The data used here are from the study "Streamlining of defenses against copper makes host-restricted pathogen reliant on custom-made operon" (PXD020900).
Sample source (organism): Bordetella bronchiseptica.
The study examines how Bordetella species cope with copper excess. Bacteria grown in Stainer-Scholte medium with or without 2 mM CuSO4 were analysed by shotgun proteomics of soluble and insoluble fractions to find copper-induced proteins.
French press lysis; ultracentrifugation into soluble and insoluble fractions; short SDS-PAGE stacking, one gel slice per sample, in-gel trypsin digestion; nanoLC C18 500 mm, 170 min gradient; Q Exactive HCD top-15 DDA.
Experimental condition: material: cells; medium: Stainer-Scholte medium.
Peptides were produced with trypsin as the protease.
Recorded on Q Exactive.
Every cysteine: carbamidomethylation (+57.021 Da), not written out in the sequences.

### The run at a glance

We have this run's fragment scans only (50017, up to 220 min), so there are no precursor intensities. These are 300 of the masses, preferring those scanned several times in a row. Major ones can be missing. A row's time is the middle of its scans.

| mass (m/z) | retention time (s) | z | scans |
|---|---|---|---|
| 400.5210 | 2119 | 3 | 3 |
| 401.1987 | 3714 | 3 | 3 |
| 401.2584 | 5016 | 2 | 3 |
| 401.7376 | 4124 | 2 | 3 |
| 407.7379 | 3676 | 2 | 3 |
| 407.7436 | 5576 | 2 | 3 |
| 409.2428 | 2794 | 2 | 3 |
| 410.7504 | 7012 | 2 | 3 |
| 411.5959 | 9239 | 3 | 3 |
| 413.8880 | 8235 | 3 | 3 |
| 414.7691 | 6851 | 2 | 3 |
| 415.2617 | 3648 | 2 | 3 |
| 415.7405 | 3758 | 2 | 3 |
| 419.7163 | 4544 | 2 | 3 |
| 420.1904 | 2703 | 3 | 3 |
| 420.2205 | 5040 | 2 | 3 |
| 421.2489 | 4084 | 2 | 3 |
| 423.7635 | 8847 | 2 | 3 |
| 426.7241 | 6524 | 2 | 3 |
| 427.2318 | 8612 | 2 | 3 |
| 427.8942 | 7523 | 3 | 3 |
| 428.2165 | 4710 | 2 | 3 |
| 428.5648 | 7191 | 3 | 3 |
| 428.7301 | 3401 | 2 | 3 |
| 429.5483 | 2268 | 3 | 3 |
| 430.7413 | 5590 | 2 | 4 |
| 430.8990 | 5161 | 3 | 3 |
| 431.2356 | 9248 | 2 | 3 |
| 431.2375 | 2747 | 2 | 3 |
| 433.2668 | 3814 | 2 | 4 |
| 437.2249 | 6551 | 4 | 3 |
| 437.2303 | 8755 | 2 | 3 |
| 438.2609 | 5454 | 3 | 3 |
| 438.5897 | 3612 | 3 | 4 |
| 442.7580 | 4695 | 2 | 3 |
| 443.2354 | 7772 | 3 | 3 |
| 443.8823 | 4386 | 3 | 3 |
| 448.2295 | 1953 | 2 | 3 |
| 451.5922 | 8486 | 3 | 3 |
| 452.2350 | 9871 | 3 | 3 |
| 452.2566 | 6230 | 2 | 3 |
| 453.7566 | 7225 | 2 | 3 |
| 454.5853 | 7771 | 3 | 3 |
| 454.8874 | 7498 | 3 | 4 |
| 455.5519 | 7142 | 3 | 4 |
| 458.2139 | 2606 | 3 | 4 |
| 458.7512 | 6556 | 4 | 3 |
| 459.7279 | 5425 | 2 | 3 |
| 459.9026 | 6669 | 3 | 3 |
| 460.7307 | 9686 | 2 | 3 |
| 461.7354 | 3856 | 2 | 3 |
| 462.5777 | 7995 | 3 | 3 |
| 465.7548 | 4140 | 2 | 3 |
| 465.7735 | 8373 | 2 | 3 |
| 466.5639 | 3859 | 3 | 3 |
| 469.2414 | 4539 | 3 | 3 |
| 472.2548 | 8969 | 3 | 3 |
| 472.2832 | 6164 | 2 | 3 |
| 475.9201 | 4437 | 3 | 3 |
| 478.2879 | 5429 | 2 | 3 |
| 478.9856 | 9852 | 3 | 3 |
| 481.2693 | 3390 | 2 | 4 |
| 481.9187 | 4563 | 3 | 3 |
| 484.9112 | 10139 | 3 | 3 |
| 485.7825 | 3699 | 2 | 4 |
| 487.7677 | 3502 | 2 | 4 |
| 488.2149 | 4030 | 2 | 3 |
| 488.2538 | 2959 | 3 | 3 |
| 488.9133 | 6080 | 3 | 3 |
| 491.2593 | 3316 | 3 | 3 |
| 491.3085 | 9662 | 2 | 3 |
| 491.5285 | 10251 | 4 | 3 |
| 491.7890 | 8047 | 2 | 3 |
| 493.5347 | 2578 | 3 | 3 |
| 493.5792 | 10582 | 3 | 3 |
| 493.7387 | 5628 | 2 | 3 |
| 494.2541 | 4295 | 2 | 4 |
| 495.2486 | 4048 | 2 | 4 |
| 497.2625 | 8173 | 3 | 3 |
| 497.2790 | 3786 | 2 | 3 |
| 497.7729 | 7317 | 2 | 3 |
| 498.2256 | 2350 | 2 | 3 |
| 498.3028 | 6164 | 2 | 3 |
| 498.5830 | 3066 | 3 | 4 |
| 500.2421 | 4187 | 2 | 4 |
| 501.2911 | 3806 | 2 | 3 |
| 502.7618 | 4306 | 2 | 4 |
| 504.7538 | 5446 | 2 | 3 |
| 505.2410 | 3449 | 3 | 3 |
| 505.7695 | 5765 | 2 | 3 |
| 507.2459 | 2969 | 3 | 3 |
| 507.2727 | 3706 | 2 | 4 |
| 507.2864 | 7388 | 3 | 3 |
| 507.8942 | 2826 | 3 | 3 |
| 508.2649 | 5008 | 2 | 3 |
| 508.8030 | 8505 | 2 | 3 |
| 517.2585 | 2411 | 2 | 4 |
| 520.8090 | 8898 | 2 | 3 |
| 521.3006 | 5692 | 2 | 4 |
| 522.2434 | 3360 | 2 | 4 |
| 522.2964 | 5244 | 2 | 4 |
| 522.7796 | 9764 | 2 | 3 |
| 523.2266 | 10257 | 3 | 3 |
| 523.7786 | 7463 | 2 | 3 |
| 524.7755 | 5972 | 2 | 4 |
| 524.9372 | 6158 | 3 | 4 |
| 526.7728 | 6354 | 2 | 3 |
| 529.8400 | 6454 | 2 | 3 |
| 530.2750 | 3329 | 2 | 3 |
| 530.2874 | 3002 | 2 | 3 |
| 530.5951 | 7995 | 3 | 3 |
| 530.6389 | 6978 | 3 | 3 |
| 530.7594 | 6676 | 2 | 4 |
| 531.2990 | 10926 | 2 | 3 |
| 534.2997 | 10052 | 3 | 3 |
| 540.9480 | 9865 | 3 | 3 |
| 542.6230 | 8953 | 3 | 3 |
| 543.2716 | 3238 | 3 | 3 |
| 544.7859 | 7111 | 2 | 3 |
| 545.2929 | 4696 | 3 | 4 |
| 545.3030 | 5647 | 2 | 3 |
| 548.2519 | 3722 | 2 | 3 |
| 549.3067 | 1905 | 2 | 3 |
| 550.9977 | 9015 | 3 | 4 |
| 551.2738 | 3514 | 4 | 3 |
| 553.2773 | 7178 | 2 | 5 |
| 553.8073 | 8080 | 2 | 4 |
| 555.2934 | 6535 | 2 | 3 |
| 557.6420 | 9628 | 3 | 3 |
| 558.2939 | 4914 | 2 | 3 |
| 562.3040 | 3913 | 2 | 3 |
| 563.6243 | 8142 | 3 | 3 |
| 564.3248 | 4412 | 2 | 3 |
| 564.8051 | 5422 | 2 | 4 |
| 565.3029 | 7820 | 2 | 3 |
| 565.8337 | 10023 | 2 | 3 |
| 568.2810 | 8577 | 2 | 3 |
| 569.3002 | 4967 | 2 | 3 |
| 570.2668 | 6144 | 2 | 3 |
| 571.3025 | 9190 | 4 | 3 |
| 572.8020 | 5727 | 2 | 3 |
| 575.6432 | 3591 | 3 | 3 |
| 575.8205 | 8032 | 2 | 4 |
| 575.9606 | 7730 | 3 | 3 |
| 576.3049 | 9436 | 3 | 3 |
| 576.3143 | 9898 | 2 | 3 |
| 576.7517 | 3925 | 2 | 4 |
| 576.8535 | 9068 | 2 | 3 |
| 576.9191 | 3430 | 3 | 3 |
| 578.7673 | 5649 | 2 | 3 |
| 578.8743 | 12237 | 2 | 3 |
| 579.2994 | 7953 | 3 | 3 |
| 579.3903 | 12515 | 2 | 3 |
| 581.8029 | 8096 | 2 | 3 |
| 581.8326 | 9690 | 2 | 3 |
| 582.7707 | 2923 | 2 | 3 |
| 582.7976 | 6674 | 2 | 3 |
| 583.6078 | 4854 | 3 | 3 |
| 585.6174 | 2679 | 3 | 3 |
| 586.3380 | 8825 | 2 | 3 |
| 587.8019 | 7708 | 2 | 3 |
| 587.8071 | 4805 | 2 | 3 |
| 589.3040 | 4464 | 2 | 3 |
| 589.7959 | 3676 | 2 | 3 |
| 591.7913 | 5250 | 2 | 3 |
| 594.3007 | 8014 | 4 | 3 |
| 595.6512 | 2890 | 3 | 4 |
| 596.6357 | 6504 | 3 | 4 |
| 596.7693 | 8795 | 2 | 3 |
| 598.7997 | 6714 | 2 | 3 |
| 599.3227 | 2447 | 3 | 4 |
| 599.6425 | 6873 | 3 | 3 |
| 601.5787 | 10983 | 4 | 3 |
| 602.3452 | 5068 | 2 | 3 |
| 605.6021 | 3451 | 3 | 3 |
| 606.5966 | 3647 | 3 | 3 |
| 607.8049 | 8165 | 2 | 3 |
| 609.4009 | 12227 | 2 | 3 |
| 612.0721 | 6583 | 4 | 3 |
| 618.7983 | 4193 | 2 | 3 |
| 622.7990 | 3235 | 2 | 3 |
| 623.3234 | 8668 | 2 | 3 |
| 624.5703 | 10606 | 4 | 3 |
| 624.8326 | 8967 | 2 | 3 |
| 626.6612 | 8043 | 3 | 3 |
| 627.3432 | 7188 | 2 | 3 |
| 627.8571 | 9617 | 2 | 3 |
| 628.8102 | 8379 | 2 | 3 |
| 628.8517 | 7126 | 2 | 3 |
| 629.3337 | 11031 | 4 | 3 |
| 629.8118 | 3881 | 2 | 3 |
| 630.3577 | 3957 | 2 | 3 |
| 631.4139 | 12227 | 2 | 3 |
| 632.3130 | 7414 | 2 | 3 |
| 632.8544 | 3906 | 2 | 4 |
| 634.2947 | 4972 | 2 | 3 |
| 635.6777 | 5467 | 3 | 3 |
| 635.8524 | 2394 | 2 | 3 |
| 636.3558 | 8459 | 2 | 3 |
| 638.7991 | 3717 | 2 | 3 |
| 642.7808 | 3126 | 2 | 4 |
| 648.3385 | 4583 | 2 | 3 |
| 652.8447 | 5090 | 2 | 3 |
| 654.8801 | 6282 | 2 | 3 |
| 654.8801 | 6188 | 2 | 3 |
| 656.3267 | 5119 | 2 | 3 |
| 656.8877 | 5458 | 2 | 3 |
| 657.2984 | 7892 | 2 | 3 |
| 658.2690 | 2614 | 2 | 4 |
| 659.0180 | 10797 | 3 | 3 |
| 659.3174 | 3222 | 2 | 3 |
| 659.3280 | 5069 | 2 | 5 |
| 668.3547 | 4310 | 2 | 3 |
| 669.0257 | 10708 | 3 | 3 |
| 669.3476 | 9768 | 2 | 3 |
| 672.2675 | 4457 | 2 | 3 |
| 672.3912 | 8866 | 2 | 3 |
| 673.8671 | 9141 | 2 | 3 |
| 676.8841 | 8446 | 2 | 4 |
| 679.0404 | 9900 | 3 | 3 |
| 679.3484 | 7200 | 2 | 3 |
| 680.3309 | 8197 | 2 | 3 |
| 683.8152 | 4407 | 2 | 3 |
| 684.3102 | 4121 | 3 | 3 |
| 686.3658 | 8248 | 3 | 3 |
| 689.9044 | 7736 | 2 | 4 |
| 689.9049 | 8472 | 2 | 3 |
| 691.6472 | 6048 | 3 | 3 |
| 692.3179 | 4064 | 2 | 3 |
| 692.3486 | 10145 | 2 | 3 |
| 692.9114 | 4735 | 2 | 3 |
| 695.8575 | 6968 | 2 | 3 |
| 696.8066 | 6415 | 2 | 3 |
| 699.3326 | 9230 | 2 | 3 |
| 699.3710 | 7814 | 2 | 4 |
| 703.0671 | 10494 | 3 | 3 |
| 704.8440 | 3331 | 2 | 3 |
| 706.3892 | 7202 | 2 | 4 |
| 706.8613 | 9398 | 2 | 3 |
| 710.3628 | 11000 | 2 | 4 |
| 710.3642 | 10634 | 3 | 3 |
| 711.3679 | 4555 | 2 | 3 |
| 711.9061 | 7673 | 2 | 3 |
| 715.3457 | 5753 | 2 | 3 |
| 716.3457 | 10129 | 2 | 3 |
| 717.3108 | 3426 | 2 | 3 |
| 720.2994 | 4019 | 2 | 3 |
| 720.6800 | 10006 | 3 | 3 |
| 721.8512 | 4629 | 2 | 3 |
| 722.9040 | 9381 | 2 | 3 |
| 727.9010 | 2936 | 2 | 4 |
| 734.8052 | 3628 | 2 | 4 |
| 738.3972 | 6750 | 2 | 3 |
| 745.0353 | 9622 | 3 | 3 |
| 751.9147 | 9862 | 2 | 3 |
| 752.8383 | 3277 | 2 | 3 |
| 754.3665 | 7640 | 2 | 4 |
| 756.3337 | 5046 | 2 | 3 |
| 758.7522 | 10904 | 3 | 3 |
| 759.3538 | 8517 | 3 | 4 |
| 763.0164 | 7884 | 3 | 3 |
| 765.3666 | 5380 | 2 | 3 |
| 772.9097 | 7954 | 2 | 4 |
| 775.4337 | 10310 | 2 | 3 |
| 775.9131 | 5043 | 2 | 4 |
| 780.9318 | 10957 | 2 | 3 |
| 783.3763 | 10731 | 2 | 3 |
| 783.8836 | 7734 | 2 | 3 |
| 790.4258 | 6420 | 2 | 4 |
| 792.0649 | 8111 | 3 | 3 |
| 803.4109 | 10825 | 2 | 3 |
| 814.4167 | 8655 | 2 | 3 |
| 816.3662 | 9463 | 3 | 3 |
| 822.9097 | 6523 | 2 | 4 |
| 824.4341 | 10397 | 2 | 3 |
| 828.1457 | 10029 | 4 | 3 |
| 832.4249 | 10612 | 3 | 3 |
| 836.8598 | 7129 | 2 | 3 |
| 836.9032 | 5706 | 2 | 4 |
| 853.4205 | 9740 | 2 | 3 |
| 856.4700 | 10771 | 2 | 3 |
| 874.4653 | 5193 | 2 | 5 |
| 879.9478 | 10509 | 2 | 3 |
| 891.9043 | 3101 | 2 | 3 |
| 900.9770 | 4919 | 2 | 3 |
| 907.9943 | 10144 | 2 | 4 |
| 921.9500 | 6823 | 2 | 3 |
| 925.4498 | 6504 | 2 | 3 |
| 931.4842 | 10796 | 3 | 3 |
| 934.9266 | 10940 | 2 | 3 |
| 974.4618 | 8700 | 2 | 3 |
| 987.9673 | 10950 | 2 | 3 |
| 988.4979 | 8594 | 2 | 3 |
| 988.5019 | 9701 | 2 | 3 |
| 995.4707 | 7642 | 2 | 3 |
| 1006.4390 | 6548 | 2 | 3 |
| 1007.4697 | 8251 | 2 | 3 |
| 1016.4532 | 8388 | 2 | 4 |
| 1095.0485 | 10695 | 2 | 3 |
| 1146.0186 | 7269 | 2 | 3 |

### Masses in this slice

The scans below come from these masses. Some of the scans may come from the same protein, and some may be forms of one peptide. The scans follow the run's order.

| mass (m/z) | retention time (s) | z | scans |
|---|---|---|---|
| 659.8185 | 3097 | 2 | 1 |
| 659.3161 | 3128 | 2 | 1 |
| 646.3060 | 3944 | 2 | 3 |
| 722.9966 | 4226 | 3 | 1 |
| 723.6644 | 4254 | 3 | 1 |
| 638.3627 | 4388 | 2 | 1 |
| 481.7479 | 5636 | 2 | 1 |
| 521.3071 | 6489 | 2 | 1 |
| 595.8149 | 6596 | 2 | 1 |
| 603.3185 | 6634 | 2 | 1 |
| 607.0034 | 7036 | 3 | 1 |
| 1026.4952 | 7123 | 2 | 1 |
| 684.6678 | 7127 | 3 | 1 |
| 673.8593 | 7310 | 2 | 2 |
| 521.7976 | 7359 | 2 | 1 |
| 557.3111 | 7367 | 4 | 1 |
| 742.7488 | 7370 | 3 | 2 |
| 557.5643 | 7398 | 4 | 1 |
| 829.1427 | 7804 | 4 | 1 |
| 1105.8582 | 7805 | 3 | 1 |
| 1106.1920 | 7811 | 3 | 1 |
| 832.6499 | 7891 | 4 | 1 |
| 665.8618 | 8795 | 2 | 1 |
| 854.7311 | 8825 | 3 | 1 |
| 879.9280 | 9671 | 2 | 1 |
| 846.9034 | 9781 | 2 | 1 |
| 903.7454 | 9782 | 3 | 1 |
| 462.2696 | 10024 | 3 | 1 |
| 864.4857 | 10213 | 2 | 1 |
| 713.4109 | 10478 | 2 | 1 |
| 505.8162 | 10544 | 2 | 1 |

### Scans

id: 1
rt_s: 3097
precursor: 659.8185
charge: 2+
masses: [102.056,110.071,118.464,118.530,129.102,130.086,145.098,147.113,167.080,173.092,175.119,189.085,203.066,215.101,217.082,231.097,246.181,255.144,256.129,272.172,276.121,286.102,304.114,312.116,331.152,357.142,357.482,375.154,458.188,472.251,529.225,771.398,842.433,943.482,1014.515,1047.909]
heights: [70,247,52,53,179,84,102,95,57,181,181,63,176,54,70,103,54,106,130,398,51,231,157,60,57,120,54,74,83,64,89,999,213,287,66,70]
Interpreted peaks: [(175.119, "y1 +R"), (272.172, "y2 +P"), (472.251, "y4 +AE"), (771.398, "y7 +PTT"), (842.433, "y8 +A"), (943.482, "y9 +T"), (1014.515, "y10 +A"), (203.066, "b2 +SD"), (304.114, "b3 +T"), (375.154, "b4 +A"), (255.144, "y2-NH3"), (286.102, "b3-H2O"), (357.142, "b4-H2O"), (458.188, "b5-H2O"), (529.225, "b6-H2O"), (276.121, "a3"), (145.098, "int. TA-CO"), (173.092, "int. TA"), (189.085, "int. DT-CO"), (217.082, "int. DT"), (102.056, "Imm-E")]
Interpretation: SDTATAPTTAEPR selected as M+1
Chance of being right: 0.99
Close rivals: none found
Protein: L-threonine dehydratase (ilvA_2, A0ABR4RAI0)

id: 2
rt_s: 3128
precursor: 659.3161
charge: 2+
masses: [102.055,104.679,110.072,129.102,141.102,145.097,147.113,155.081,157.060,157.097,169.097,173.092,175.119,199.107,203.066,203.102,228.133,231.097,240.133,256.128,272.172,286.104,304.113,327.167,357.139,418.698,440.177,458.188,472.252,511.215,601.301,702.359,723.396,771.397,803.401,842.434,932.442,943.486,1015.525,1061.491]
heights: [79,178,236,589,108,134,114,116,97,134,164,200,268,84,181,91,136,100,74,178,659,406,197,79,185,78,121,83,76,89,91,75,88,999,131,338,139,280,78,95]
Interpreted peaks: [(175.119, "y1 +R"), (272.172, "y2 +P"), (472.252, "y4 +AE"), (771.397, "y7 +PTT"), (842.434, "y8 +A"), (943.486, "y9 +T"), (203.066, "b2 +SD"), (304.113, "b3 +T"), (286.104, "b3-H2O"), (357.139, "b4-H2O"), (458.188, "b5-H2O"), (141.102, "int. AP-CO"), (145.097, "int. TA-CO"), (155.081, "int. TA-H2O"), (169.097, "int. AP"), (173.092, "int. TA"), (199.107, "int. PT"), (203.102, "int. TT"), (102.055, "Imm-E")]
Interpretation: SDTATAPTTAEPR
Chance of being right: 0.99
Close rivals: none found
Protein: L-threonine dehydratase (ilvA_2, A0ABR4RAI0)

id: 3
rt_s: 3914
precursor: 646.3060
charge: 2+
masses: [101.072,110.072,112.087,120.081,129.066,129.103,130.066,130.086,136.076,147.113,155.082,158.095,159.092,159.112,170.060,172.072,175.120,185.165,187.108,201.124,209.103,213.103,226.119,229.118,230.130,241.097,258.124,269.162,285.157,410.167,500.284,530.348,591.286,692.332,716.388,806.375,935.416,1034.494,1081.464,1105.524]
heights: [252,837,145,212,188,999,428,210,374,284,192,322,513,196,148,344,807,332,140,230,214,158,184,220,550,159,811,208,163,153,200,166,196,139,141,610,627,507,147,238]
Interpreted peaks: [(175.120, "y1 +R"), (591.286, "y6"), (692.332, "y7 +T"), (806.375, "y9 +GG"), (935.416, "y10 +E"), (1034.494, "y11 +V"), (1105.524, "y12 +A"), (258.124, "b2 +WA"), (158.095, "y1-NH3"), (230.130, "a2"), (201.124, "int. VE-CO"), (229.118, "int. VE"), (101.072, "Imm-Q"), (112.087, "Imm-R-NH3"), (159.092, "Imm-W")]
Interpretation: WAVEGGTGQGSSR
Chance of being right: 0.99
Close rivals: none found
Protein: Large ribosomal RNA subunit accumulation protein YceD (BB3761, A0A0H3LZ09)

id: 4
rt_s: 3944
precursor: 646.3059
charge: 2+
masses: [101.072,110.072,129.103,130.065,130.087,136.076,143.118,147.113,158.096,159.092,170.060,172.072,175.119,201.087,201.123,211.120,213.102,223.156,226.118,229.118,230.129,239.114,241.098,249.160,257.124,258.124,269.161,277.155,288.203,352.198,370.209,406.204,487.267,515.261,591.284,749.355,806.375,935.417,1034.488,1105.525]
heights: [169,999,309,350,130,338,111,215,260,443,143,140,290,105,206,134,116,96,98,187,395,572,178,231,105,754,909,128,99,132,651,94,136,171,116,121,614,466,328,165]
Same precursor as scan 3. Recurring here: that scan's b2, y1, y6, y9, y10, y11 and y12.
Interpreted peaks: [(175.119, "y1 +R"), (406.204, "y4 +GSS"), (591.284, "y6 +GQ"), (749.355, "y8 +GT"), (806.375, "y9 +G"), (935.417, "y10 +E"), (1034.488, "y11 +V"), (1105.525, "y12 +A"), (258.124, "b2 +WA"), (230.129, "a2"), (101.072, "Imm-Q"), (159.092, "Imm-W")]
Interpretation: WAVEGGTGQGSSR
Chance of being right: 0.99
Close rivals: none found
Protein: Large ribosomal RNA subunit accumulation protein YceD (BB3761, A0A0H3LZ09)

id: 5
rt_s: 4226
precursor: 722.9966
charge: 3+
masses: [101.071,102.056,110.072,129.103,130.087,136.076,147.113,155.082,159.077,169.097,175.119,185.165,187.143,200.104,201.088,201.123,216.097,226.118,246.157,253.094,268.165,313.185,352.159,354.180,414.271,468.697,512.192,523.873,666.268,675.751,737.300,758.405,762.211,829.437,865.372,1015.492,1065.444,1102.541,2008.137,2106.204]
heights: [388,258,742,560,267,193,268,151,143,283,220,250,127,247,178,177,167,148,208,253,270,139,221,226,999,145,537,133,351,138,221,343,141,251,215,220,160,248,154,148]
Interpreted peaks: [(147.113, "y1 +K"), (414.271, "y4 +PAV"), (758.405, "y7 +SQE"), (829.437, "y8 +A"), (1015.492, "y10 +GE"), (1102.541, "y11 +S"), (253.094, "b2 +HD"), (352.159, "b3 +V"), (512.192, "b4 +C"), (666.268, "b6 +PG"), (737.300, "b7 +A"), (865.372, "b8 +Q"), (468.697, "b9^2+ +A"), (1065.444, "b10 +E"), (129.103, "y1-H2O"), (130.087, "y1-NH3"), (155.082, "int. PG"), (159.077, "int. AS"), (169.097, "int. PA"), (200.104, "int. AQ"), (201.088, "int. AE"), (216.097, "int. SQ"), (226.118, "int. PGA"), (268.165, "int. PAV"), (354.180, "int. PGAQ"), (101.071, "Imm-Q"), (102.056, "Imm-E"), (110.072, "Imm-H")]
Interpretation: HDVCPGAQAESGEASQEPAVK
Chance of being right: 0.99
Close rivals: none found
Protein: Large ribosomal RNA subunit accumulation protein YceD (BB3761, A0A0H3LZ09)

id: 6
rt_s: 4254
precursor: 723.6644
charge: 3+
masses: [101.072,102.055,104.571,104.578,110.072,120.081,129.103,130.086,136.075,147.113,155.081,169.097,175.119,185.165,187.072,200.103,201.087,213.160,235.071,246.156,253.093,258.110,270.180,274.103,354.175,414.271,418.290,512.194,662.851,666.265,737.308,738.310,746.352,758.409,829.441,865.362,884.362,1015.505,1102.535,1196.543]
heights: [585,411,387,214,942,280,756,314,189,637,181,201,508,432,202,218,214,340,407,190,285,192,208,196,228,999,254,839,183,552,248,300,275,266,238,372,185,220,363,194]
Interpreted peaks: [(147.113, "y1 +K"), (414.271, "y4 +PAV"), (758.409, "y7 +SQE"), (829.441, "y8 +A"), (1015.505, "y10 +GE"), (1102.535, "y11 +S"), (253.093, "b2 +HD"), (512.194, "b4 +VC"), (666.265, "b6 +PG"), (737.308, "b7 +A"), (865.362, "b8 +Q"), (129.103, "y1-H2O"), (130.086, "y1-NH3"), (155.081, "int. PG"), (169.097, "int. PA"), (187.072, "int. GE"), (200.103, "int. AQ"), (201.087, "int. AE"), (258.110, "int. QE"), (274.103, "int. ESG"), (354.175, "int. PGAQ"), (101.072, "Imm-Q"), (102.055, "Imm-E"), (110.072, "Imm-H"), (738.310, "b7 13C")]
Interpretation: HDVCPGAQAESGEASQEPAVK selected as M+2
Chance of being right: 0.99
Close rivals: none found
Protein: Large ribosomal RNA subunit accumulation protein YceD (BB3761, A0A0H3LZ09)

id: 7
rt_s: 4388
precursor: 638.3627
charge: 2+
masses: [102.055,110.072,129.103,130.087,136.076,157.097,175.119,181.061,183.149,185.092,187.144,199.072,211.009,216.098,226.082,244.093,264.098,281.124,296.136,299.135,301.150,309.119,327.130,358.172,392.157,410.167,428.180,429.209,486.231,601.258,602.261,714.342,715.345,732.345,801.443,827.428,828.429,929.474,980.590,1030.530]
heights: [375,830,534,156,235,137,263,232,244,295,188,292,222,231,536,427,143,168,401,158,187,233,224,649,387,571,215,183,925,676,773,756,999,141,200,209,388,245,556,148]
Interpreted peaks: [(175.119, "y1 +R"), (980.590, "y9"), (296.136, "b3 +TGH"), (429.209, "b9-H2O^2+"), (110.072, "Imm-H")]
Interpretation: TGHPISGQPLLR
Chance of being right: 0.50
Close rivals: none found
Protein: Large ribosomal RNA subunit accumulation protein YceD (BB3761, A0A0H3LZ09), if the peptide is right

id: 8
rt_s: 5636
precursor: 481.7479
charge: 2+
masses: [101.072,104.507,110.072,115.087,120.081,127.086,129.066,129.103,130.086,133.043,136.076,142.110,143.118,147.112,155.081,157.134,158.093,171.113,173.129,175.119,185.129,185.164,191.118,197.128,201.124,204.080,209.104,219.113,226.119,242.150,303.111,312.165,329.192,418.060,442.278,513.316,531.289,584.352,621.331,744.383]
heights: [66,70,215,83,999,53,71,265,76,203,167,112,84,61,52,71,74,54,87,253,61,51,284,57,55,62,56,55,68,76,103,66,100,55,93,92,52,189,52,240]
Interpreted peaks: [(175.119, "y1 +R"), (329.192, "y3 +GP"), (442.278, "y4 +L"), (513.316, "y5 +A"), (584.352, "y6 +A"), (744.383, "y7 +C"), (219.113, "b2 +AF"), (158.093, "y1-NH3"), (312.165, "y3-NH3"), (191.118, "a2"), (127.086, "int. GP-CO"), (143.118, "int. LG-CO"), (155.081, "int. GP"), (157.134, "int. AL-CO"), (171.113, "int. LG"), (185.129, "int. AL"), (242.150, "int. ALG"), (303.111, "int. CAA"), (120.081, "Imm-F"), (133.043, "Imm-C(cam)")]
Interpretation: AFCAALGPR
Chance of being right: 0.99
Close rivals: none found
Protein: L-threonine dehydratase (ilvA_2, A0ABR4RAI0)

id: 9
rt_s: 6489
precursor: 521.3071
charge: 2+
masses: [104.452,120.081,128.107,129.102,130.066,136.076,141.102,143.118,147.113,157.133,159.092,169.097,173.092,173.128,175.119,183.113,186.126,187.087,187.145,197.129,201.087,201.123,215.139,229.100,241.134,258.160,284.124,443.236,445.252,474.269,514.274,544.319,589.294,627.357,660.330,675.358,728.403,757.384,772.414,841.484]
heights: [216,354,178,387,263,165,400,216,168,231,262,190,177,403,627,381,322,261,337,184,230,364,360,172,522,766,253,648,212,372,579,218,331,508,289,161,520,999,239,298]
Interpreted peaks: [(175.119, "y1 +R"), (443.236, "y4 +PNG"), (514.274, "y5 +A"), (627.357, "y6 +L"), (728.403, "y7 +T"), (841.484, "y8 +L"), (201.123, "b2 +VT"), (183.113, "b2-H2O"), (173.128, "a2")]
Interpretation: VTLTLAPNGR
Chance of being right: 0.99
Close rivals: none found
Protein: N-acetyltransferase YedL (L490_4259, A0ABR4RIH7)
Likely interfering peptide: WVPADVAER, 2+, precursor 521.77. Ions: y4 474.269, y5 589.294, y6 660.330, y7 757.384

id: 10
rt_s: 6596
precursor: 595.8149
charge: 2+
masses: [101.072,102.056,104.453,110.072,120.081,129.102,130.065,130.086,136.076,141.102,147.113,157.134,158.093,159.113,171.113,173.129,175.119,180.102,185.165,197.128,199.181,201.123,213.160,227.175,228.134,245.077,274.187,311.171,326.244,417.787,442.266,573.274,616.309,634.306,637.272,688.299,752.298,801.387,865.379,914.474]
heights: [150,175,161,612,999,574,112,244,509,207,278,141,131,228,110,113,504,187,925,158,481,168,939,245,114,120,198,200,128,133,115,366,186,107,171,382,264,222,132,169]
Interpreted peaks: [(175.119, "y1 +R"), (637.272, "y6"), (752.298, "y7 +D"), (865.379, "y8 +L"), (213.160, "b2 +VL"), (326.244, "b3 +L"), (158.093, "y1-NH3"), (573.274, "y6-CH4SO"), (688.299, "y7-CH4SO"), (801.387, "y8-CH4SO"), (914.474, "y9-CH4SO"), (185.165, "a2")]
Interpretation: VLLLDGSGNM[Oxidation]R
Chance of being right: 0.85
Close rivals: none found
Protein: N-acetyltransferase YedL (L490_4259, A0ABR4RIH7)

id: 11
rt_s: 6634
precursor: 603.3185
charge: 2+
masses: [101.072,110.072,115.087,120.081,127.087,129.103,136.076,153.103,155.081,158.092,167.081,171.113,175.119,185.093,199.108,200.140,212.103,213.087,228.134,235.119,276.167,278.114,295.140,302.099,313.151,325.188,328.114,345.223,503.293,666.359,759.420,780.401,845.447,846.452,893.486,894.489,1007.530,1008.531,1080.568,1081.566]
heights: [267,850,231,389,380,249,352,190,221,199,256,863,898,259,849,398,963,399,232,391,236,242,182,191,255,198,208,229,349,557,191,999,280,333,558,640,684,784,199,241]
Interpreted peaks: [(175.119, "y1 +R"), (276.167, "y2 +T"), (503.293, "y4 +NL"), (666.359, "y5 +Y"), (780.401, "y6 +N"), (893.486, "y7 +L"), (1007.530, "y8 +N"), (199.108, "b2 +TP"), (313.151, "b3 +N"), (158.092, "y1-NH3"), (295.140, "b3-H2O"), (171.113, "a2"), (200.140, "int. NL-CO"), (212.103, "int. PN"), (228.134, "int. NL"), (278.114, "int. NY"), (325.188, "int. PNL"), (136.076, "Imm-Y"), (1008.531, "y8 13C")]
Interpretation: TPNLNYNLTR
Chance of being right: 0.99
Close rivals: none found
Protein: N-acetyltransferase YedL (L490_4259, A0ABR4RIH7)

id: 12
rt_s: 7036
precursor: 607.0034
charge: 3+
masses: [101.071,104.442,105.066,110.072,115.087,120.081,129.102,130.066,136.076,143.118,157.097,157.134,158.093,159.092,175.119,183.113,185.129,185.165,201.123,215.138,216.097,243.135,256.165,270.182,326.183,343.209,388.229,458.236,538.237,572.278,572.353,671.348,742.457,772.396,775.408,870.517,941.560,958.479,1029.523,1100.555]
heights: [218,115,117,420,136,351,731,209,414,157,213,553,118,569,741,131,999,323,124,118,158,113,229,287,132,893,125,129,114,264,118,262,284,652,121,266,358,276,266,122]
Interpreted peaks: [(175.119, "y1 +R"), (388.229, "y4 +AAA"), (572.353, "y6 +AL"), (742.457, "y8 +GL"), (870.517, "y9 +Q"), (941.560, "y10 +A"), (775.408, "y17^2+"), (157.097, "b2 +GV"), (270.182, "b3 +I"), (158.093, "y1-NH3"), (129.102, "a2"), (216.097, "int. SAG"), (101.071, "Imm-Q"), (110.072, "Imm-H")]
Interpretation: GVIAASAGNHAQGLALAAAR
Chance of being right: 0.90
Close rivals: none found
Protein: L-threonine dehydratase (ilvA_2, A0ABR4RAI0)
Likely interfering peptide: IAAWTVNDPAR, 2+, precursor 607.32. Ions: b2 185.129, b3 256.165, y3 343.209, y4 458.236, y5 572.278, y6 671.348, y7 772.396, y8 958.479, y10 1100.555

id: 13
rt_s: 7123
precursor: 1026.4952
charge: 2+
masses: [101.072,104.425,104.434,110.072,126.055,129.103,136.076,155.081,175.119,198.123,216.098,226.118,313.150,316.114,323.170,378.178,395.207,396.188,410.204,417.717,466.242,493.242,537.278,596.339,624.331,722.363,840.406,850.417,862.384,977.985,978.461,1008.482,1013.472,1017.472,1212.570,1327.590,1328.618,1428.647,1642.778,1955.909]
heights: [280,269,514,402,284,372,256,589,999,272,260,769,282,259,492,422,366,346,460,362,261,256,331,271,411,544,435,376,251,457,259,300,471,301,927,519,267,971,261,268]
Interpreted peaks: [(175.119, "y1 +R"), (395.207, "y3 +GY"), (466.242, "y4 +A"), (537.278, "y5 +A"), (722.363, "y7 +GQ"), (850.417, "y8 +Q"), (1013.472, "y9 +Y"), (1212.570, "y11 +AQ"), (1327.590, "y12 +D"), (1428.647, "y13 +T"), (1642.778, "y15 +TI"), (323.170, "b4"), (410.204, "b5 +S"), (624.331, "b7 +TI"), (840.406, "b9 +TD"), (378.178, "y3-NH3"), (493.242, "b6-H2O"), (596.339, "a7"), (1017.472, "precursor-H2O^2+"), (155.081, "int. PG"), (216.098, "int. GAS"), (226.118, "int. PGA"), (313.150, "int. PGAS"), (101.072, "Imm-Q"), (136.076, "Imm-Y")]
Interpretation: PPGASTITDAQYQGQAAGYR
Chance of being right: 0.99
Close rivals: none found
Protein: N-acetyltransferase YedL (L490_4259, A0ABR4RIH7)

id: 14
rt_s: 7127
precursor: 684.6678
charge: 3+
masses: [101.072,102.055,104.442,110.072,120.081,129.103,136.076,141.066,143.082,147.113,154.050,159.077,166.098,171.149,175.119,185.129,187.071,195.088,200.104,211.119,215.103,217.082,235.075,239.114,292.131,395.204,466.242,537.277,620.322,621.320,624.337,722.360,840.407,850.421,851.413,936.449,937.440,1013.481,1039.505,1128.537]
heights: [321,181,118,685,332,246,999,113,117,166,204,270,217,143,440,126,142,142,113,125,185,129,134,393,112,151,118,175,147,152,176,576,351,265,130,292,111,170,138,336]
Same neutral mass as scan 13, at another charge and at about the same time. Recurring here: scan 13's b9, y1, y3, y4, y5, y7, y8 and y9.
Interpreted peaks: [(175.119, "y1 +R"), (395.204, "y3 +GY"), (466.242, "y4 +A"), (537.277, "y5 +A"), (722.360, "y7 +GQ"), (850.421, "y8 +Q"), (1013.481, "y9 +Y"), (624.337, "b7"), (840.407, "b9 +TD"), (1039.505, "b11 +AQ"), (200.104, "int. AAG"), (292.131, "int. AGY"), (101.072, "Imm-Q"), (136.076, "Imm-Y")]
Interpretation: PPGASTITDAQYQGQAAGYR
Chance of being right: 0.90
Close rivals: none found
Protein: N-acetyltransferase YedL (L490_4259, A0ABR4RIH7)

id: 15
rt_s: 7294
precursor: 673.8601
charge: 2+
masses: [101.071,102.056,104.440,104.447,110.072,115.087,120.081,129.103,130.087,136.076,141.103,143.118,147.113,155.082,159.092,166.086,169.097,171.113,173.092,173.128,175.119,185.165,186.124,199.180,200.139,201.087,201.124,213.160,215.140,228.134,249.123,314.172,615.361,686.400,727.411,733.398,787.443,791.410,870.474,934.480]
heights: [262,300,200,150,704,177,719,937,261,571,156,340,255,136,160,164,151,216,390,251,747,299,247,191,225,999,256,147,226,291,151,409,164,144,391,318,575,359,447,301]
Interpreted peaks: [(175.119, "y1 +R"), (615.361, "y5"), (686.400, "y6 +A"), (787.443, "y7 +T"), (934.480, "y8 +M[Oxidation]"), (201.087, "b2 +AE"), (314.172, "b3 +L"), (173.092, "a2"), (102.056, "Imm-E")]
Interpretation: AELVM[Oxidation]TANNVLR
Chance of being right: 0.99
Close rivals: none found
Protein: N-acetyltransferase YedL (L490_4259, A0ABR4RIH7)

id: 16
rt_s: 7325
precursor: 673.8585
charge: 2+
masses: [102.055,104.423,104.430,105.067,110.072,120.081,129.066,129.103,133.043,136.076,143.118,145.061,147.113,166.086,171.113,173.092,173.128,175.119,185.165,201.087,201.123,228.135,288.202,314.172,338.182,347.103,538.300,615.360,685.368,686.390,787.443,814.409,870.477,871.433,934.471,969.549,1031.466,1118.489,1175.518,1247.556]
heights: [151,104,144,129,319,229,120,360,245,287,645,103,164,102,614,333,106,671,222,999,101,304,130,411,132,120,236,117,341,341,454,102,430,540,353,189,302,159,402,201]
Same precursor as scan 15. Recurring here: that scan's b2, b3, y1, y5, y6, y7 and y8.
Interpreted peaks: [(175.119, "y1 +R"), (288.202, "y2 +L"), (615.360, "y5 +NNV"), (686.390, "y6 +A"), (787.443, "y7 +T"), (934.471, "y8 +M[Oxidation]"), (201.087, "b2 +AE"), (314.172, "b3 +L"), (870.477, "y8-CH4SO"), (969.549, "y9-CH4SO"), (173.092, "a2"), (102.055, "Imm-E")]
Interpretation: AELVM[Oxidation]TANNVLR
Chance of being right: 0.99
Close rivals: none found
Protein: N-acetyltransferase YedL (L490_4259, A0ABR4RIH7)
Likely interfering peptide: VAGSCGEFSLYR, 2+, precursor 673.32. Ions: b2 171.113, b3 228.135, y2 338.182, y4 538.300, y5 685.368, y6 814.409, y7 871.433, y8 1031.466, y9 1118.489, y10 1175.518

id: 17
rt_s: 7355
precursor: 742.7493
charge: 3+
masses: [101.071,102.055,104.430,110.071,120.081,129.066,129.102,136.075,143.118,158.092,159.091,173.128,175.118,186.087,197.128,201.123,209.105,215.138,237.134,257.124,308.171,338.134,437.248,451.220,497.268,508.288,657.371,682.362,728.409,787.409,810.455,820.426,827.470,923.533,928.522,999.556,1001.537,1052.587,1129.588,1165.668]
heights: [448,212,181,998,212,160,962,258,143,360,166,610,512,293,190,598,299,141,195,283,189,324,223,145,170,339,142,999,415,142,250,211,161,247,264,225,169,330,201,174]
Interpreted peaks: [(175.118, "y1 +R"), (682.362, "y6"), (810.455, "y7 +K"), (923.533, "y8 +L"), (1052.587, "y9 +E"), (1165.668, "y10 +I"), (201.123, "b2 +TV"), (437.248, "b4 +VH"), (508.288, "b5 +A"), (820.426, "b8 +PSQ"), (158.092, "y1-NH3"), (173.128, "a2"), (237.134, "int. VH"), (308.171, "int. VHA"), (101.071, "Imm-Q"), (102.055, "Imm-E"), (110.071, "Imm-H")]
Interpretation: TVVHAPSQLQIELKPNQPAR
Chance of being right: 0.99
Close rivals: none found
Protein: N-acetyltransferase YedL (L490_4259, A0ABR4RIH7)

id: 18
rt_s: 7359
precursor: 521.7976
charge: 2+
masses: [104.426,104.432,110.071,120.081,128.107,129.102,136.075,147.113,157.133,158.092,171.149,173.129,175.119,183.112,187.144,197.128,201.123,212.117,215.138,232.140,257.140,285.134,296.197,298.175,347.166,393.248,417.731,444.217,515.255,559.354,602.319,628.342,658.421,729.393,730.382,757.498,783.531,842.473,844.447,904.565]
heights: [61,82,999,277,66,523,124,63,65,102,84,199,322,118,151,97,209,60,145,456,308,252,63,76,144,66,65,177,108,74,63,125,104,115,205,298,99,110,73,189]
Relative to scan 9, this peptide measures about 0.98 Da heavier. Shared peaks include scan 9's b2 and y1. Moved by the same mass: scan 9's y4 to 444.217, y5 to 515.255, y6 to 628.342, y7 to 729.393, y8 to 842.473.
Interpreted peaks: [(175.119, "y1 +R"), (232.140, "y2 +G"), (347.166, "y3 +N[Deamidated]"), (444.217, "y4 +P"), (515.255, "y5 +A"), (628.342, "y6 +L"), (729.393, "y7 +T"), (842.473, "y8 +L"), (201.123, "b2 +VT"), (158.092, "y1-NH3"), (183.112, "b2-H2O"), (296.197, "b3-H2O"), (173.129, "a2")]
Interpretation: VTLTLAPN[Deamidated]GR
Chance of being right: 0.99
Close rivals: none found
Protein: N-acetyltransferase YedL (L490_4259, A0ABR4RIH7)

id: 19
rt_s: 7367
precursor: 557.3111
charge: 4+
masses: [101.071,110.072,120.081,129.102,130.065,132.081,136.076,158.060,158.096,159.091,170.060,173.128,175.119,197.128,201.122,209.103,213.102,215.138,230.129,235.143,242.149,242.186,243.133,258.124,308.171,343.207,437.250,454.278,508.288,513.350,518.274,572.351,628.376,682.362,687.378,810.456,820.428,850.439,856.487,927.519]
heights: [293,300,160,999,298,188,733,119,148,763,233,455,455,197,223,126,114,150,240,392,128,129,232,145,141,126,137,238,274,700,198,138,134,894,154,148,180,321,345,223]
Same neutral mass as scan 17, in a different charge state and at about the same time. Shared peaks include scan 17's b2, b4, b5, b8, y1, y6 and y7.
Interpreted peaks: [(175.119, "y1 +R"), (343.207, "y3 +PA"), (682.362, "y6 +PNQ"), (810.456, "y7 +K"), (201.122, "b2 +TV"), (437.250, "b4 +VH"), (508.288, "b5 +A"), (820.428, "b8 +PSQ"), (173.128, "a2"), (308.171, "int. VHA"), (101.071, "Imm-Q"), (110.072, "Imm-H")]
Interpretation: TVVHAPSQLQIELKPNQPAR
Chance of being right: 0.90
Close rivals: none found
Protein: N-acetyltransferase YedL (L490_4259, A0ABR4RIH7)
Likely interfering peptide: WADLDPLKR, 2+, precursor 557.31. Ions: b2 258.124, y4 513.350, y5 628.376, y7 856.487, y8 927.519

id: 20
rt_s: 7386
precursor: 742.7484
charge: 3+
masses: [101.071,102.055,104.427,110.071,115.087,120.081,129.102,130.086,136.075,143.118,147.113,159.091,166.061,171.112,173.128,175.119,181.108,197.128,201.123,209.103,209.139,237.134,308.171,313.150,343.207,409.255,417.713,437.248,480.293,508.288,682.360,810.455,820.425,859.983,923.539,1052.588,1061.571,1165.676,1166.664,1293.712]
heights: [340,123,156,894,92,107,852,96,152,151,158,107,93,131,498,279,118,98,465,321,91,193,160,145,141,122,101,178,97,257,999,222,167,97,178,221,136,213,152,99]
The same precursor as scan 17. The peaks in common include that scan's b5, b8, y1, y6, y7, y8, y9 and y10.
Interpreted peaks: [(175.119, "y1 +R"), (343.207, "y3 +PA"), (682.360, "y6 +PNQ"), (810.455, "y7 +K"), (923.539, "y8 +L"), (1052.588, "y9 +E"), (1165.676, "y10 +I"), (1293.712, "y11 +Q"), (859.983, "y15^2+"), (201.123, "b2 +TV"), (437.248, "b4 +VH"), (508.288, "b5 +A"), (820.425, "b8 +PSQ"), (1061.571, "b10 +LQ"), (173.128, "a2"), (409.255, "a4"), (480.293, "a5"), (181.108, "int. HA-CO"), (209.103, "int. HA"), (209.139, "int. VH-CO"), (237.134, "int. VH"), (308.171, "int. VHA"), (313.150, "int. PSQ"), (101.071, "Imm-Q"), (102.055, "Imm-E"), (110.071, "Imm-H")]
Interpretation: TVVHAPSQLQIELKPNQPAR
Chance of being right: 0.99
Close rivals: none found
Protein: N-acetyltransferase YedL (L490_4259, A0ABR4RIH7)

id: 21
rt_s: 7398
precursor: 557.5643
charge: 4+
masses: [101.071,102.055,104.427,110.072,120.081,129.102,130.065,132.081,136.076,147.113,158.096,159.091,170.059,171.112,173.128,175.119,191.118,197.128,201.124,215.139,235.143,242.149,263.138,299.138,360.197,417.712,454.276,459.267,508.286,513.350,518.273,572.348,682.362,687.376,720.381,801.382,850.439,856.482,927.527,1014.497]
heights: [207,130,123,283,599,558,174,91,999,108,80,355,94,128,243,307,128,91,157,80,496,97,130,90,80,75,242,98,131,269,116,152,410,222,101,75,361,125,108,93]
Interpreted peaks: [(175.119, "y1 +R"), (682.362, "y6"), (201.124, "b2 +TV"), (508.286, "b5 +VHA"), (518.273, "y9-NH3^2+"), (173.128, "a2"), (101.071, "Imm-Q"), (102.055, "Imm-E"), (110.072, "Imm-H")]
Interpretation: TVVHAPSQLQIELKPNQPAR selected as M+1
Chance of being right: 0.60
Close rivals: none found
Protein: N-acetyltransferase YedL (L490_4259, A0ABR4RIH7), if the peptide is right

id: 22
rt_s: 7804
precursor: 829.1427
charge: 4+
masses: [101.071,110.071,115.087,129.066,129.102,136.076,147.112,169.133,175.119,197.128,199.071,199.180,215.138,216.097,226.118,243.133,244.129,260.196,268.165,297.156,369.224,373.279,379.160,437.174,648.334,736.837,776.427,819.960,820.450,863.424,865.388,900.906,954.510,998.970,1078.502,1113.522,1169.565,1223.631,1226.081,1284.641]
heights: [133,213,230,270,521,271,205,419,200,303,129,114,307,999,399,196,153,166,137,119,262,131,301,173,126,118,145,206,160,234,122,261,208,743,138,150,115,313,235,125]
Interpreted peaks: [(175.119, "y1 +R"), (369.224, "y3 +PP"), (954.510, "y8"), (736.837, "y12^2+"), (865.388, "y14^2+ +EQ"), (900.906, "y15^2+ +A"), (998.970, "y17^2+ +PV"), (1113.522, "y20^2+ +ASA"), (1226.081, "y22^2+ +PQ"), (216.097, "b2 +TN"), (379.160, "b3 +Y"), (863.424, "b7"), (199.071, "b2-NH3"), (169.133, "int. PV-CO"), (197.128, "int. PV"), (226.118, "int. QP"), (244.129, "int. DK"), (268.165, "int. APV"), (297.156, "int. PQA"), (101.071, "Imm-Q"), (136.076, "Imm-Y")]
Interpretation: TNYLDKQPQASAPVAEQGCWDATQERPPR
Chance of being right: 0.90
Close rivals: none found
Protein: N-acetyltransferase YedL (L490_4259, A0ABR4RIH7)

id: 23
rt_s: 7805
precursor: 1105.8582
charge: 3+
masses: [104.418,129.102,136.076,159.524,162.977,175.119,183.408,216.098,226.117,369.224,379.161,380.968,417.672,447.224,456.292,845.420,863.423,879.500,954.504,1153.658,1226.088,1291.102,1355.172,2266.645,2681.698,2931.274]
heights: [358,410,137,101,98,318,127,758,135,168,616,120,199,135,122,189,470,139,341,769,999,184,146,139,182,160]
Interpreted peaks: [(175.119, "y1 +R"), (369.224, "y3 +PP"), (954.504, "y8"), (216.098, "b2 +TN"), (379.161, "b3 +Y"), (863.423, "b7"), (845.420, "b7-H2O"), (226.117, "int. QP"), (136.076, "Imm-Y")]
Interpretation: TNYLDKQPQASAPVAEQGCWDATQERPPR selected as M+2
Chance of being right: 0.60
Close rivals: none found
Protein: N-acetyltransferase YedL (L490_4259, A0ABR4RIH7), if the peptide is right

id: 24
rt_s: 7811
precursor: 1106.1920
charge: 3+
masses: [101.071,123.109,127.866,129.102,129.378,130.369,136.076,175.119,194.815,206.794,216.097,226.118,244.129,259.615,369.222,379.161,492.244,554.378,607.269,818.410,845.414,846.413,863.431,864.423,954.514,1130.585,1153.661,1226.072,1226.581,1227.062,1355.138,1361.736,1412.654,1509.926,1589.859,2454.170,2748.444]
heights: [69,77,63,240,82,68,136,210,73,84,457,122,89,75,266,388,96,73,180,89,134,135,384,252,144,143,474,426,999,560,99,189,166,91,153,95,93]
Interpreted peaks: [(175.119, "y1 +R"), (369.222, "y3 +PP"), (954.514, "y8"), (1226.072, "y22^2+"), (216.097, "b2 +TN"), (379.161, "b3 +Y"), (492.244, "b4 +L"), (607.269, "b5 +D"), (863.431, "b7 +KQ"), (845.414, "b7-H2O"), (101.071, "Imm-Q"), (136.076, "Imm-Y"), (846.413, "b7-H2O 13C"), (1226.581, "y22^2+ 13C")]
Interpretation: TNYLDKQPQASAPVAEQGCWDATQERPPR selected as M+3
Chance of being right: 0.80
Close rivals: TNYLDKQPQASAPVAEQ[Deamidated]GCWDATQERPPR selected as M+2 0.05
Protein: N-acetyltransferase YedL (L490_4259, A0ABR4RIH7)

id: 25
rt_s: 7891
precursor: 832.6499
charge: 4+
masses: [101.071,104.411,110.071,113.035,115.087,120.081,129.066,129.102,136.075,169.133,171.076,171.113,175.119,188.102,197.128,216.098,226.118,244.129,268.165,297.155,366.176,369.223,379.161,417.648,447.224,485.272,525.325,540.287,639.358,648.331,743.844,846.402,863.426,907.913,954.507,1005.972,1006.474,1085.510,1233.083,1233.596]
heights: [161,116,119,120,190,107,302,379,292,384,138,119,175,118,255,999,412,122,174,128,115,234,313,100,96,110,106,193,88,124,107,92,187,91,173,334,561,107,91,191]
Interpreted peaks: nothing assigned
Interpretation: unidentified

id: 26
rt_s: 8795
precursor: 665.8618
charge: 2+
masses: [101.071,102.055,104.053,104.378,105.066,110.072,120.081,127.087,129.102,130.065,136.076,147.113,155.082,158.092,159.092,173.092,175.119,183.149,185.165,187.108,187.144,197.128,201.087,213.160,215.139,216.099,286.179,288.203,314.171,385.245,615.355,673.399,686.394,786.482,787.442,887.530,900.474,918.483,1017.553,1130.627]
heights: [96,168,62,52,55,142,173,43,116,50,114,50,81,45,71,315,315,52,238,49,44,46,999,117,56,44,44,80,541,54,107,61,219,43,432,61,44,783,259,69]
Relative to scan 16, this peptide measures about 15.99 Da lighter. Recurring here: scan 16's b2, b3, y1, y2, y5, y6 and y7. Moved by the same mass: that scan's y8 to 918.483.
Interpreted peaks: [(175.119, "y1 +R"), (288.203, "y2 +L"), (615.355, "y5 +NNV"), (686.394, "y6 +A"), (787.442, "y7 +T"), (918.483, "y8 +M"), (1017.553, "y9 +V"), (1130.627, "y10 +L"), (201.087, "b2 +AE"), (314.171, "b3 +L"), (158.092, "y1-NH3"), (900.474, "y8-H2O"), (173.092, "a2"), (286.179, "a3"), (185.165, "int. LV-CO"), (213.160, "int. LV"), (102.055, "Imm-E"), (104.053, "Imm-M")]
Interpretation: AELVMTANNVLR
Chance of being right: 0.99
Close rivals: none found
Protein: N-acetyltransferase YedL (L490_4259, A0ABR4RIH7)

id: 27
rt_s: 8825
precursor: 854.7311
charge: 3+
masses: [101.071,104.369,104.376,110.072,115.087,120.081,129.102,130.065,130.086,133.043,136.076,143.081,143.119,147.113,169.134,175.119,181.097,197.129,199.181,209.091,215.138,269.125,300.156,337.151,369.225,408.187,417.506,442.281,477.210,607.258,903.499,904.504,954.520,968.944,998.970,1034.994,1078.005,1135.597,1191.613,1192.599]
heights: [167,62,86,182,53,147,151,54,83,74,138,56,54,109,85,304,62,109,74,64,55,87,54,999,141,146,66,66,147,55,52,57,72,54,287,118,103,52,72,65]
Relative to scan 22, this peptide measures about 751.37 Da lighter. Shared peaks include that scan's y1, y3, y8 and y17^2+.
Interpreted peaks: [(175.119, "y1 +R"), (369.225, "y3 +PP"), (954.520, "y8"), (998.970, "y17^2+"), (1078.005, "y19^2+ +SA"), (209.091, "b2 +[Gln->pyro-Glu]-QP"), (337.151, "b3 +Q"), (408.187, "b4 +A"), (477.210, "b5-H2O"), (181.097, "a2"), (169.134, "int. PV-CO"), (197.129, "int. PV"), (300.156, "int. VAE"), (101.071, "Imm-Q"), (133.043, "Imm-C(cam)")]
Interpretation: [Gln->pyro-Glu]-QPQASAPVAEQGCWDATQERPPR
Chance of being right: 0.90
Close rivals: none found
Protein: N-acetyltransferase YedL (L490_4259, A0ABR4RIH7)

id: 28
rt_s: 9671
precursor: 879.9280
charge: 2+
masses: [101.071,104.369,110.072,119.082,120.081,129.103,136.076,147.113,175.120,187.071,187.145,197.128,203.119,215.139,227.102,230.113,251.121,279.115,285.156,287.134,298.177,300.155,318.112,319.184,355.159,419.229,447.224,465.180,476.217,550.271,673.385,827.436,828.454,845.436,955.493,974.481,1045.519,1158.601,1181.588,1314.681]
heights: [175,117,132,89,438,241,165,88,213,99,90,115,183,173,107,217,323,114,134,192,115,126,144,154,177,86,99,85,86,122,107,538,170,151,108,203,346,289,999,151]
Interpreted peaks: [(175.120, "y1 +R"), (827.436, "y9"), (955.493, "y10 +Q"), (1181.588, "y12 +PE"), (279.115, "b2 +FM"), (465.180, "b4 +EG"), (251.121, "a2"), (300.155, "int. EGL"), (318.112, "int. MEG"), (355.159, "int. PEQ"), (101.071, "Imm-Q"), (120.081, "Imm-F")]
Interpretation: FMEGLPEQPGGEAGLAR
Chance of being right: 0.90
Close rivals: none found
Protein: Large ribosomal RNA subunit accumulation protein YceD (BB3761, A0A0H3LZ09)
Likely interfering peptide: LTTQGVLAEGDADQLVK, 2+, precursor 879.47. Ions: y1 147.113, b2 215.139, y6 673.385, y8 845.436, y9 974.481, y10 1045.519, y11 1158.601, y13 1314.681

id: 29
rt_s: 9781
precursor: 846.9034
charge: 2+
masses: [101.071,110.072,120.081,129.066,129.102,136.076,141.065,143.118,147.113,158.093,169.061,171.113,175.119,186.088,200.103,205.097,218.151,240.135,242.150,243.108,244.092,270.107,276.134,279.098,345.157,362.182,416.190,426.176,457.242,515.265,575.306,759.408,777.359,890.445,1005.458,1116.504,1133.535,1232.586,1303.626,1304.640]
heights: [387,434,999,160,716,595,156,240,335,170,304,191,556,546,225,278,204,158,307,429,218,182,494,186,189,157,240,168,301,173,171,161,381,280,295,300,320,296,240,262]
Interpreted peaks: [(147.113, "y1 +K"), (218.151, "y2 +A"), (575.306, "y5 +DEL"), (777.359, "y7 +SD"), (890.445, "y8 +L"), (1005.458, "y9 +D"), (1133.535, "y10 +Q"), (1232.586, "y11 +V"), (1303.626, "y12 +A"), (186.088, "b2 +GQ"), (243.108, "b3 +G"), (129.102, "y1-H2O"), (1116.504, "y10-NH3"), (169.061, "b2-NH3"), (158.093, "a2"), (143.118, "int. AV-CO"), (171.113, "int. AV"), (205.097, "int. GF"), (244.092, "int. QD"), (276.134, "int. GFA"), (101.071, "Imm-Q"), (120.081, "Imm-F"), (1304.640, "y12 13C")]
Interpretation: GQGFAVQDLSDDELAK
Chance of being right: 0.99
Close rivals: none found
Protein: L-threonine dehydratase (ilvA_2, A0ABR4RAI0)

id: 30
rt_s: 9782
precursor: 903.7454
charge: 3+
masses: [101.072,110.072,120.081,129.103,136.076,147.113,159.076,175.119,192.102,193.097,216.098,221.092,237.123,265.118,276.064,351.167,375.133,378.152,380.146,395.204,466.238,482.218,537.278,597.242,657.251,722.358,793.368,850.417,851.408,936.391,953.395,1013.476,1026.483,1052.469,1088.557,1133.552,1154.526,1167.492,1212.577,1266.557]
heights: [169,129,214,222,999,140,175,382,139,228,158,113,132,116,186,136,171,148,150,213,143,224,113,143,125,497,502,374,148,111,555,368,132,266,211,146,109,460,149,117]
Interpreted peaks: [(175.119, "y1 +R"), (395.204, "y3 +GY"), (466.238, "y4 +A"), (537.278, "y5 +A"), (722.358, "y7 +GQ"), (850.417, "y8 +Q"), (1013.476, "y9 +Y"), (1212.577, "y11 +AQ"), (1026.483, "y20^2+"), (159.076, "b2 +SA"), (216.098, "b3 +G"), (657.251, "b6 +YYD"), (1167.492, "b12"), (193.097, "int. GY-CO"), (221.092, "int. GY"), (101.072, "Imm-Q"), (136.076, "Imm-Y")]
Interpretation: SAGYYDPPGASTITDAQYQGQAAGYR selected as M+1
Chance of being right: 0.90
Close rivals: none found
Protein: N-acetyltransferase YedL (L490_4259, A0ABR4RIH7)

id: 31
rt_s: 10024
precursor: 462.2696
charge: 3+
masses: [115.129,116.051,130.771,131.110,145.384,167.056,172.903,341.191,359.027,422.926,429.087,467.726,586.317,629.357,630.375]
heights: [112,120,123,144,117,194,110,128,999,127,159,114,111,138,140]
Interpreted peaks: [(630.375, "y5"), (341.191, "b3 +RPS")]
Interpretation: RPSPFAVLEQLK
Chance of being right: 0.60
Close rivals: none found
Protein: Large ribosomal RNA subunit accumulation protein YceD (BB3761, A0A0H3LZ09), if the peptide is right

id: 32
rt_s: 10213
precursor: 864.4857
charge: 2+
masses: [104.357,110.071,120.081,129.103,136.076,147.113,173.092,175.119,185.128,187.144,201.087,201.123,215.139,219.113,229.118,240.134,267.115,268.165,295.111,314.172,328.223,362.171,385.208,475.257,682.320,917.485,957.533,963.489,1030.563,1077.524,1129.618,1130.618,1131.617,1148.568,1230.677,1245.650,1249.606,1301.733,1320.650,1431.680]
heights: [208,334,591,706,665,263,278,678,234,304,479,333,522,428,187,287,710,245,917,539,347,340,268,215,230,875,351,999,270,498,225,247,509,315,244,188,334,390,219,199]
Interpreted peaks: [(147.113, "y1 +K"), (917.485, "y8"), (1030.563, "y9 +I"), (1131.617, "y10 +T"), (1230.677, "y11 +V"), (1301.733, "y12 +A"), (201.087, "b2 +EA"), (314.172, "b3 +L"), (129.103, "y1-H2O"), (173.092, "a2"), (120.081, "Imm-F")]
Interpretation: EALIAVTIPERPGSFK
Chance of being right: 0.99
Close rivals: none found
Protein: L-threonine dehydratase (ilvA_2, A0ABR4RAI0)
Likely interfering peptide: YMIATANPLASEAGYR, 2+, precursor 864.42. Ions: y1 175.119, b2 295.111, y6 682.320, y9 963.489, y11 1148.568, y13 1320.650

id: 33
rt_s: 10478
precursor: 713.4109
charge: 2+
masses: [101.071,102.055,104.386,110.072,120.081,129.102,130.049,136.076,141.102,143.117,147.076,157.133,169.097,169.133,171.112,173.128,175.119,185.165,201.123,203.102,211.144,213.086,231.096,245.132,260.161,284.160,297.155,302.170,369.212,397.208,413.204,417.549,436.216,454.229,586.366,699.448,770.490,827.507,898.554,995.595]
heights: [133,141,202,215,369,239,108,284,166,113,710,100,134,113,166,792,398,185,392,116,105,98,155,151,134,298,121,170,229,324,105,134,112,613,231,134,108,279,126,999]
Interpreted peaks: [(175.119, "y1 +R"), (586.366, "y6"), (699.448, "y7 +L"), (770.490, "y8 +A"), (827.507, "y9 +G"), (898.554, "y10 +A"), (995.595, "y11 +P"), (201.123, "b2 +SI"), (302.170, "b3 +T"), (284.160, "b3-H2O"), (413.204, "b4-H2O"), (173.128, "a2"), (141.102, "int. PA-CO"), (143.117, "int. AV-CO"), (169.097, "int. PA"), (171.112, "int. AV"), (203.102, "int. TE-CO"), (213.086, "int. TE-H2O"), (231.096, "int. TE"), (297.155, "int. PAGA"), (102.055, "Imm-E")]
Interpretation: SITEPAGALAVAGLR
Chance of being right: 0.90
Close rivals: none found
Protein: L-threonine dehydratase (ilvA_2, A0ABR4RAI0)

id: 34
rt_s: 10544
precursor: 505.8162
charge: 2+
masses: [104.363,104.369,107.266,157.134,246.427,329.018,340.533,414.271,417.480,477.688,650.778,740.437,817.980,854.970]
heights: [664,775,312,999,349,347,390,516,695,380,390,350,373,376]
Interpreted peaks: [(414.271, "y4"), (157.134, "a2")]
Interpretation: AIADLIGPLK
Chance of being right: 0.60
Close rivals: none found
Protein: MmgE/PrpD family protein (L490_3382, A0ABR4RDY4), if the peptide is right

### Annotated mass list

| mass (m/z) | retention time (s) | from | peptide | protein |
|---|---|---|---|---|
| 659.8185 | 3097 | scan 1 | SDTATAPTTAEPR selected as M+1 | L-threonine dehydratase (A0ABR4RAI0) |
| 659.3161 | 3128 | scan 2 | SDTATAPTTAEPR | L-threonine dehydratase (A0ABR4RAI0) |
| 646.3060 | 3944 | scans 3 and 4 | WAVEGGTGQGSSR | Large ribosomal RNA subunit accumulation protein YceD (A0A0H3LZ09) |
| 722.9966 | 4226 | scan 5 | HDVCPGAQAESGEASQEPAVK | Large ribosomal RNA subunit accumulation protein YceD (A0A0H3LZ09) |
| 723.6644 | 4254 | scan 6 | HDVCPGAQAESGEASQEPAVK selected as M+2 | Large ribosomal RNA subunit accumulation protein YceD (A0A0H3LZ09) |
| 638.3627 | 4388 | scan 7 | TGHPISGQPLLR (uncertain) | Large ribosomal RNA subunit accumulation protein YceD (A0A0H3LZ09), if the peptide is right |
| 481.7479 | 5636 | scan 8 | AFCAALGPR | L-threonine dehydratase (A0ABR4RAI0) |
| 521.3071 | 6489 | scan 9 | VTLTLAPNGR | N-acetyltransferase YedL (A0ABR4RIH7) |
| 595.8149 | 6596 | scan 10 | VLLLDGSGNM[Oxidation]R | N-acetyltransferase YedL (A0ABR4RIH7) |
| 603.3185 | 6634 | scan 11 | TPNLNYNLTR | N-acetyltransferase YedL (A0ABR4RIH7) |
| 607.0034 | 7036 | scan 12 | GVIAASAGNHAQGLALAAAR | L-threonine dehydratase (A0ABR4RAI0) |
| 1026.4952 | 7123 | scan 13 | PPGASTITDAQYQGQAAGYR | N-acetyltransferase YedL (A0ABR4RIH7) |
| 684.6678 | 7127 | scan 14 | PPGASTITDAQYQGQAAGYR | N-acetyltransferase YedL (A0ABR4RIH7) |
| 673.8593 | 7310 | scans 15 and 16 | AELVM[Oxidation]TANNVLR | N-acetyltransferase YedL (A0ABR4RIH7) |
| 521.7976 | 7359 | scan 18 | VTLTLAPN[Deamidated]GR | N-acetyltransferase YedL (A0ABR4RIH7) |
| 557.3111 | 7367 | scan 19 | TVVHAPSQLQIELKPNQPAR | N-acetyltransferase YedL (A0ABR4RIH7) |
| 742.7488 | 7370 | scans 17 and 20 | TVVHAPSQLQIELKPNQPAR | N-acetyltransferase YedL (A0ABR4RIH7) |
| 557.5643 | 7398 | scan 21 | TVVHAPSQLQIELKPNQPAR selected as M+1 (uncertain) | N-acetyltransferase YedL (A0ABR4RIH7), if the peptide is right |
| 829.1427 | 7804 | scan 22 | TNYLDKQPQASAPVAEQGCWDATQERPPR | N-acetyltransferase YedL (A0ABR4RIH7) |
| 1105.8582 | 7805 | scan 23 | TNYLDKQPQASAPVAEQGCWDATQERPPR selected as M+2 (uncertain) | N-acetyltransferase YedL (A0ABR4RIH7), if the peptide is right |
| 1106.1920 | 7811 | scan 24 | TNYLDKQPQASAPVAEQGCWDATQERPPR selected as M+3 (uncertain) | N-acetyltransferase YedL (A0ABR4RIH7) |
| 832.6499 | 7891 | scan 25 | unlabelled | - |
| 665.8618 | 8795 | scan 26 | AELVMTANNVLR | N-acetyltransferase YedL (A0ABR4RIH7) |
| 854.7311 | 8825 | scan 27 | [Gln->pyro-Glu]-QPQASAPVAEQGCWDATQERPPR | N-acetyltransferase YedL (A0ABR4RIH7) |
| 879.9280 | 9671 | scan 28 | FMEGLPEQPGGEAGLAR | Large ribosomal RNA subunit accumulation protein YceD (A0A0H3LZ09) |
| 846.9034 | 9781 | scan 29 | GQGFAVQDLSDDELAK | L-threonine dehydratase (A0ABR4RAI0) |
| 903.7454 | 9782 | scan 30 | SAGYYDPPGASTITDAQYQGQAAGYR selected as M+1 | N-acetyltransferase YedL (A0ABR4RIH7) |
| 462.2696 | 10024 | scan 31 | RPSPFAVLEQLK (uncertain) | Large ribosomal RNA subunit accumulation protein YceD (A0A0H3LZ09), if the peptide is right |
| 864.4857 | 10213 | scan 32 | EALIAVTIPERPGSFK | L-threonine dehydratase (A0ABR4RAI0) |
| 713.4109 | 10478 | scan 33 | SITEPAGALAVAGLR | L-threonine dehydratase (A0ABR4RAI0) |
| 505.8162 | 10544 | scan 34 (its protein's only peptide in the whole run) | AIADLIGPLK (uncertain) | MmgE/PrpD family protein (A0ABR4RDY4), if the peptide is right (rests on one peptide) |

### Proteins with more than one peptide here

- Scans 1, 2, 8, 12, 29, 32 and 33: 6 peptides of L-threonine dehydratase (ilvA_2, A0ABR4RAI0). These scans cover residues 2-14, 92-111, 295-309, 350-374 and 413-428 of its 526 residues.
- Scans 3, 4, 5, 6 and 28: 3 peptides of Large ribosomal RNA subunit accumulation protein YceD (BB3761, A0A0H3LZ09). These scans cover residues 38-67 and 162-182 of its 197 residues. Scans 7 and 31 may belong here too.
- Scans 9, 10, 11, 13, 14, 15, 16, 17, 18, 19, 20, 22, 24, 26, 27 and 30: 9 peptides of N-acetyltransferase YedL (L490_4259, A0ABR4RIH7). These scans cover residues 36-81, 146-155, 160-211 and 219-228 of its 247 residues. Scans 21 and 23 may belong here too.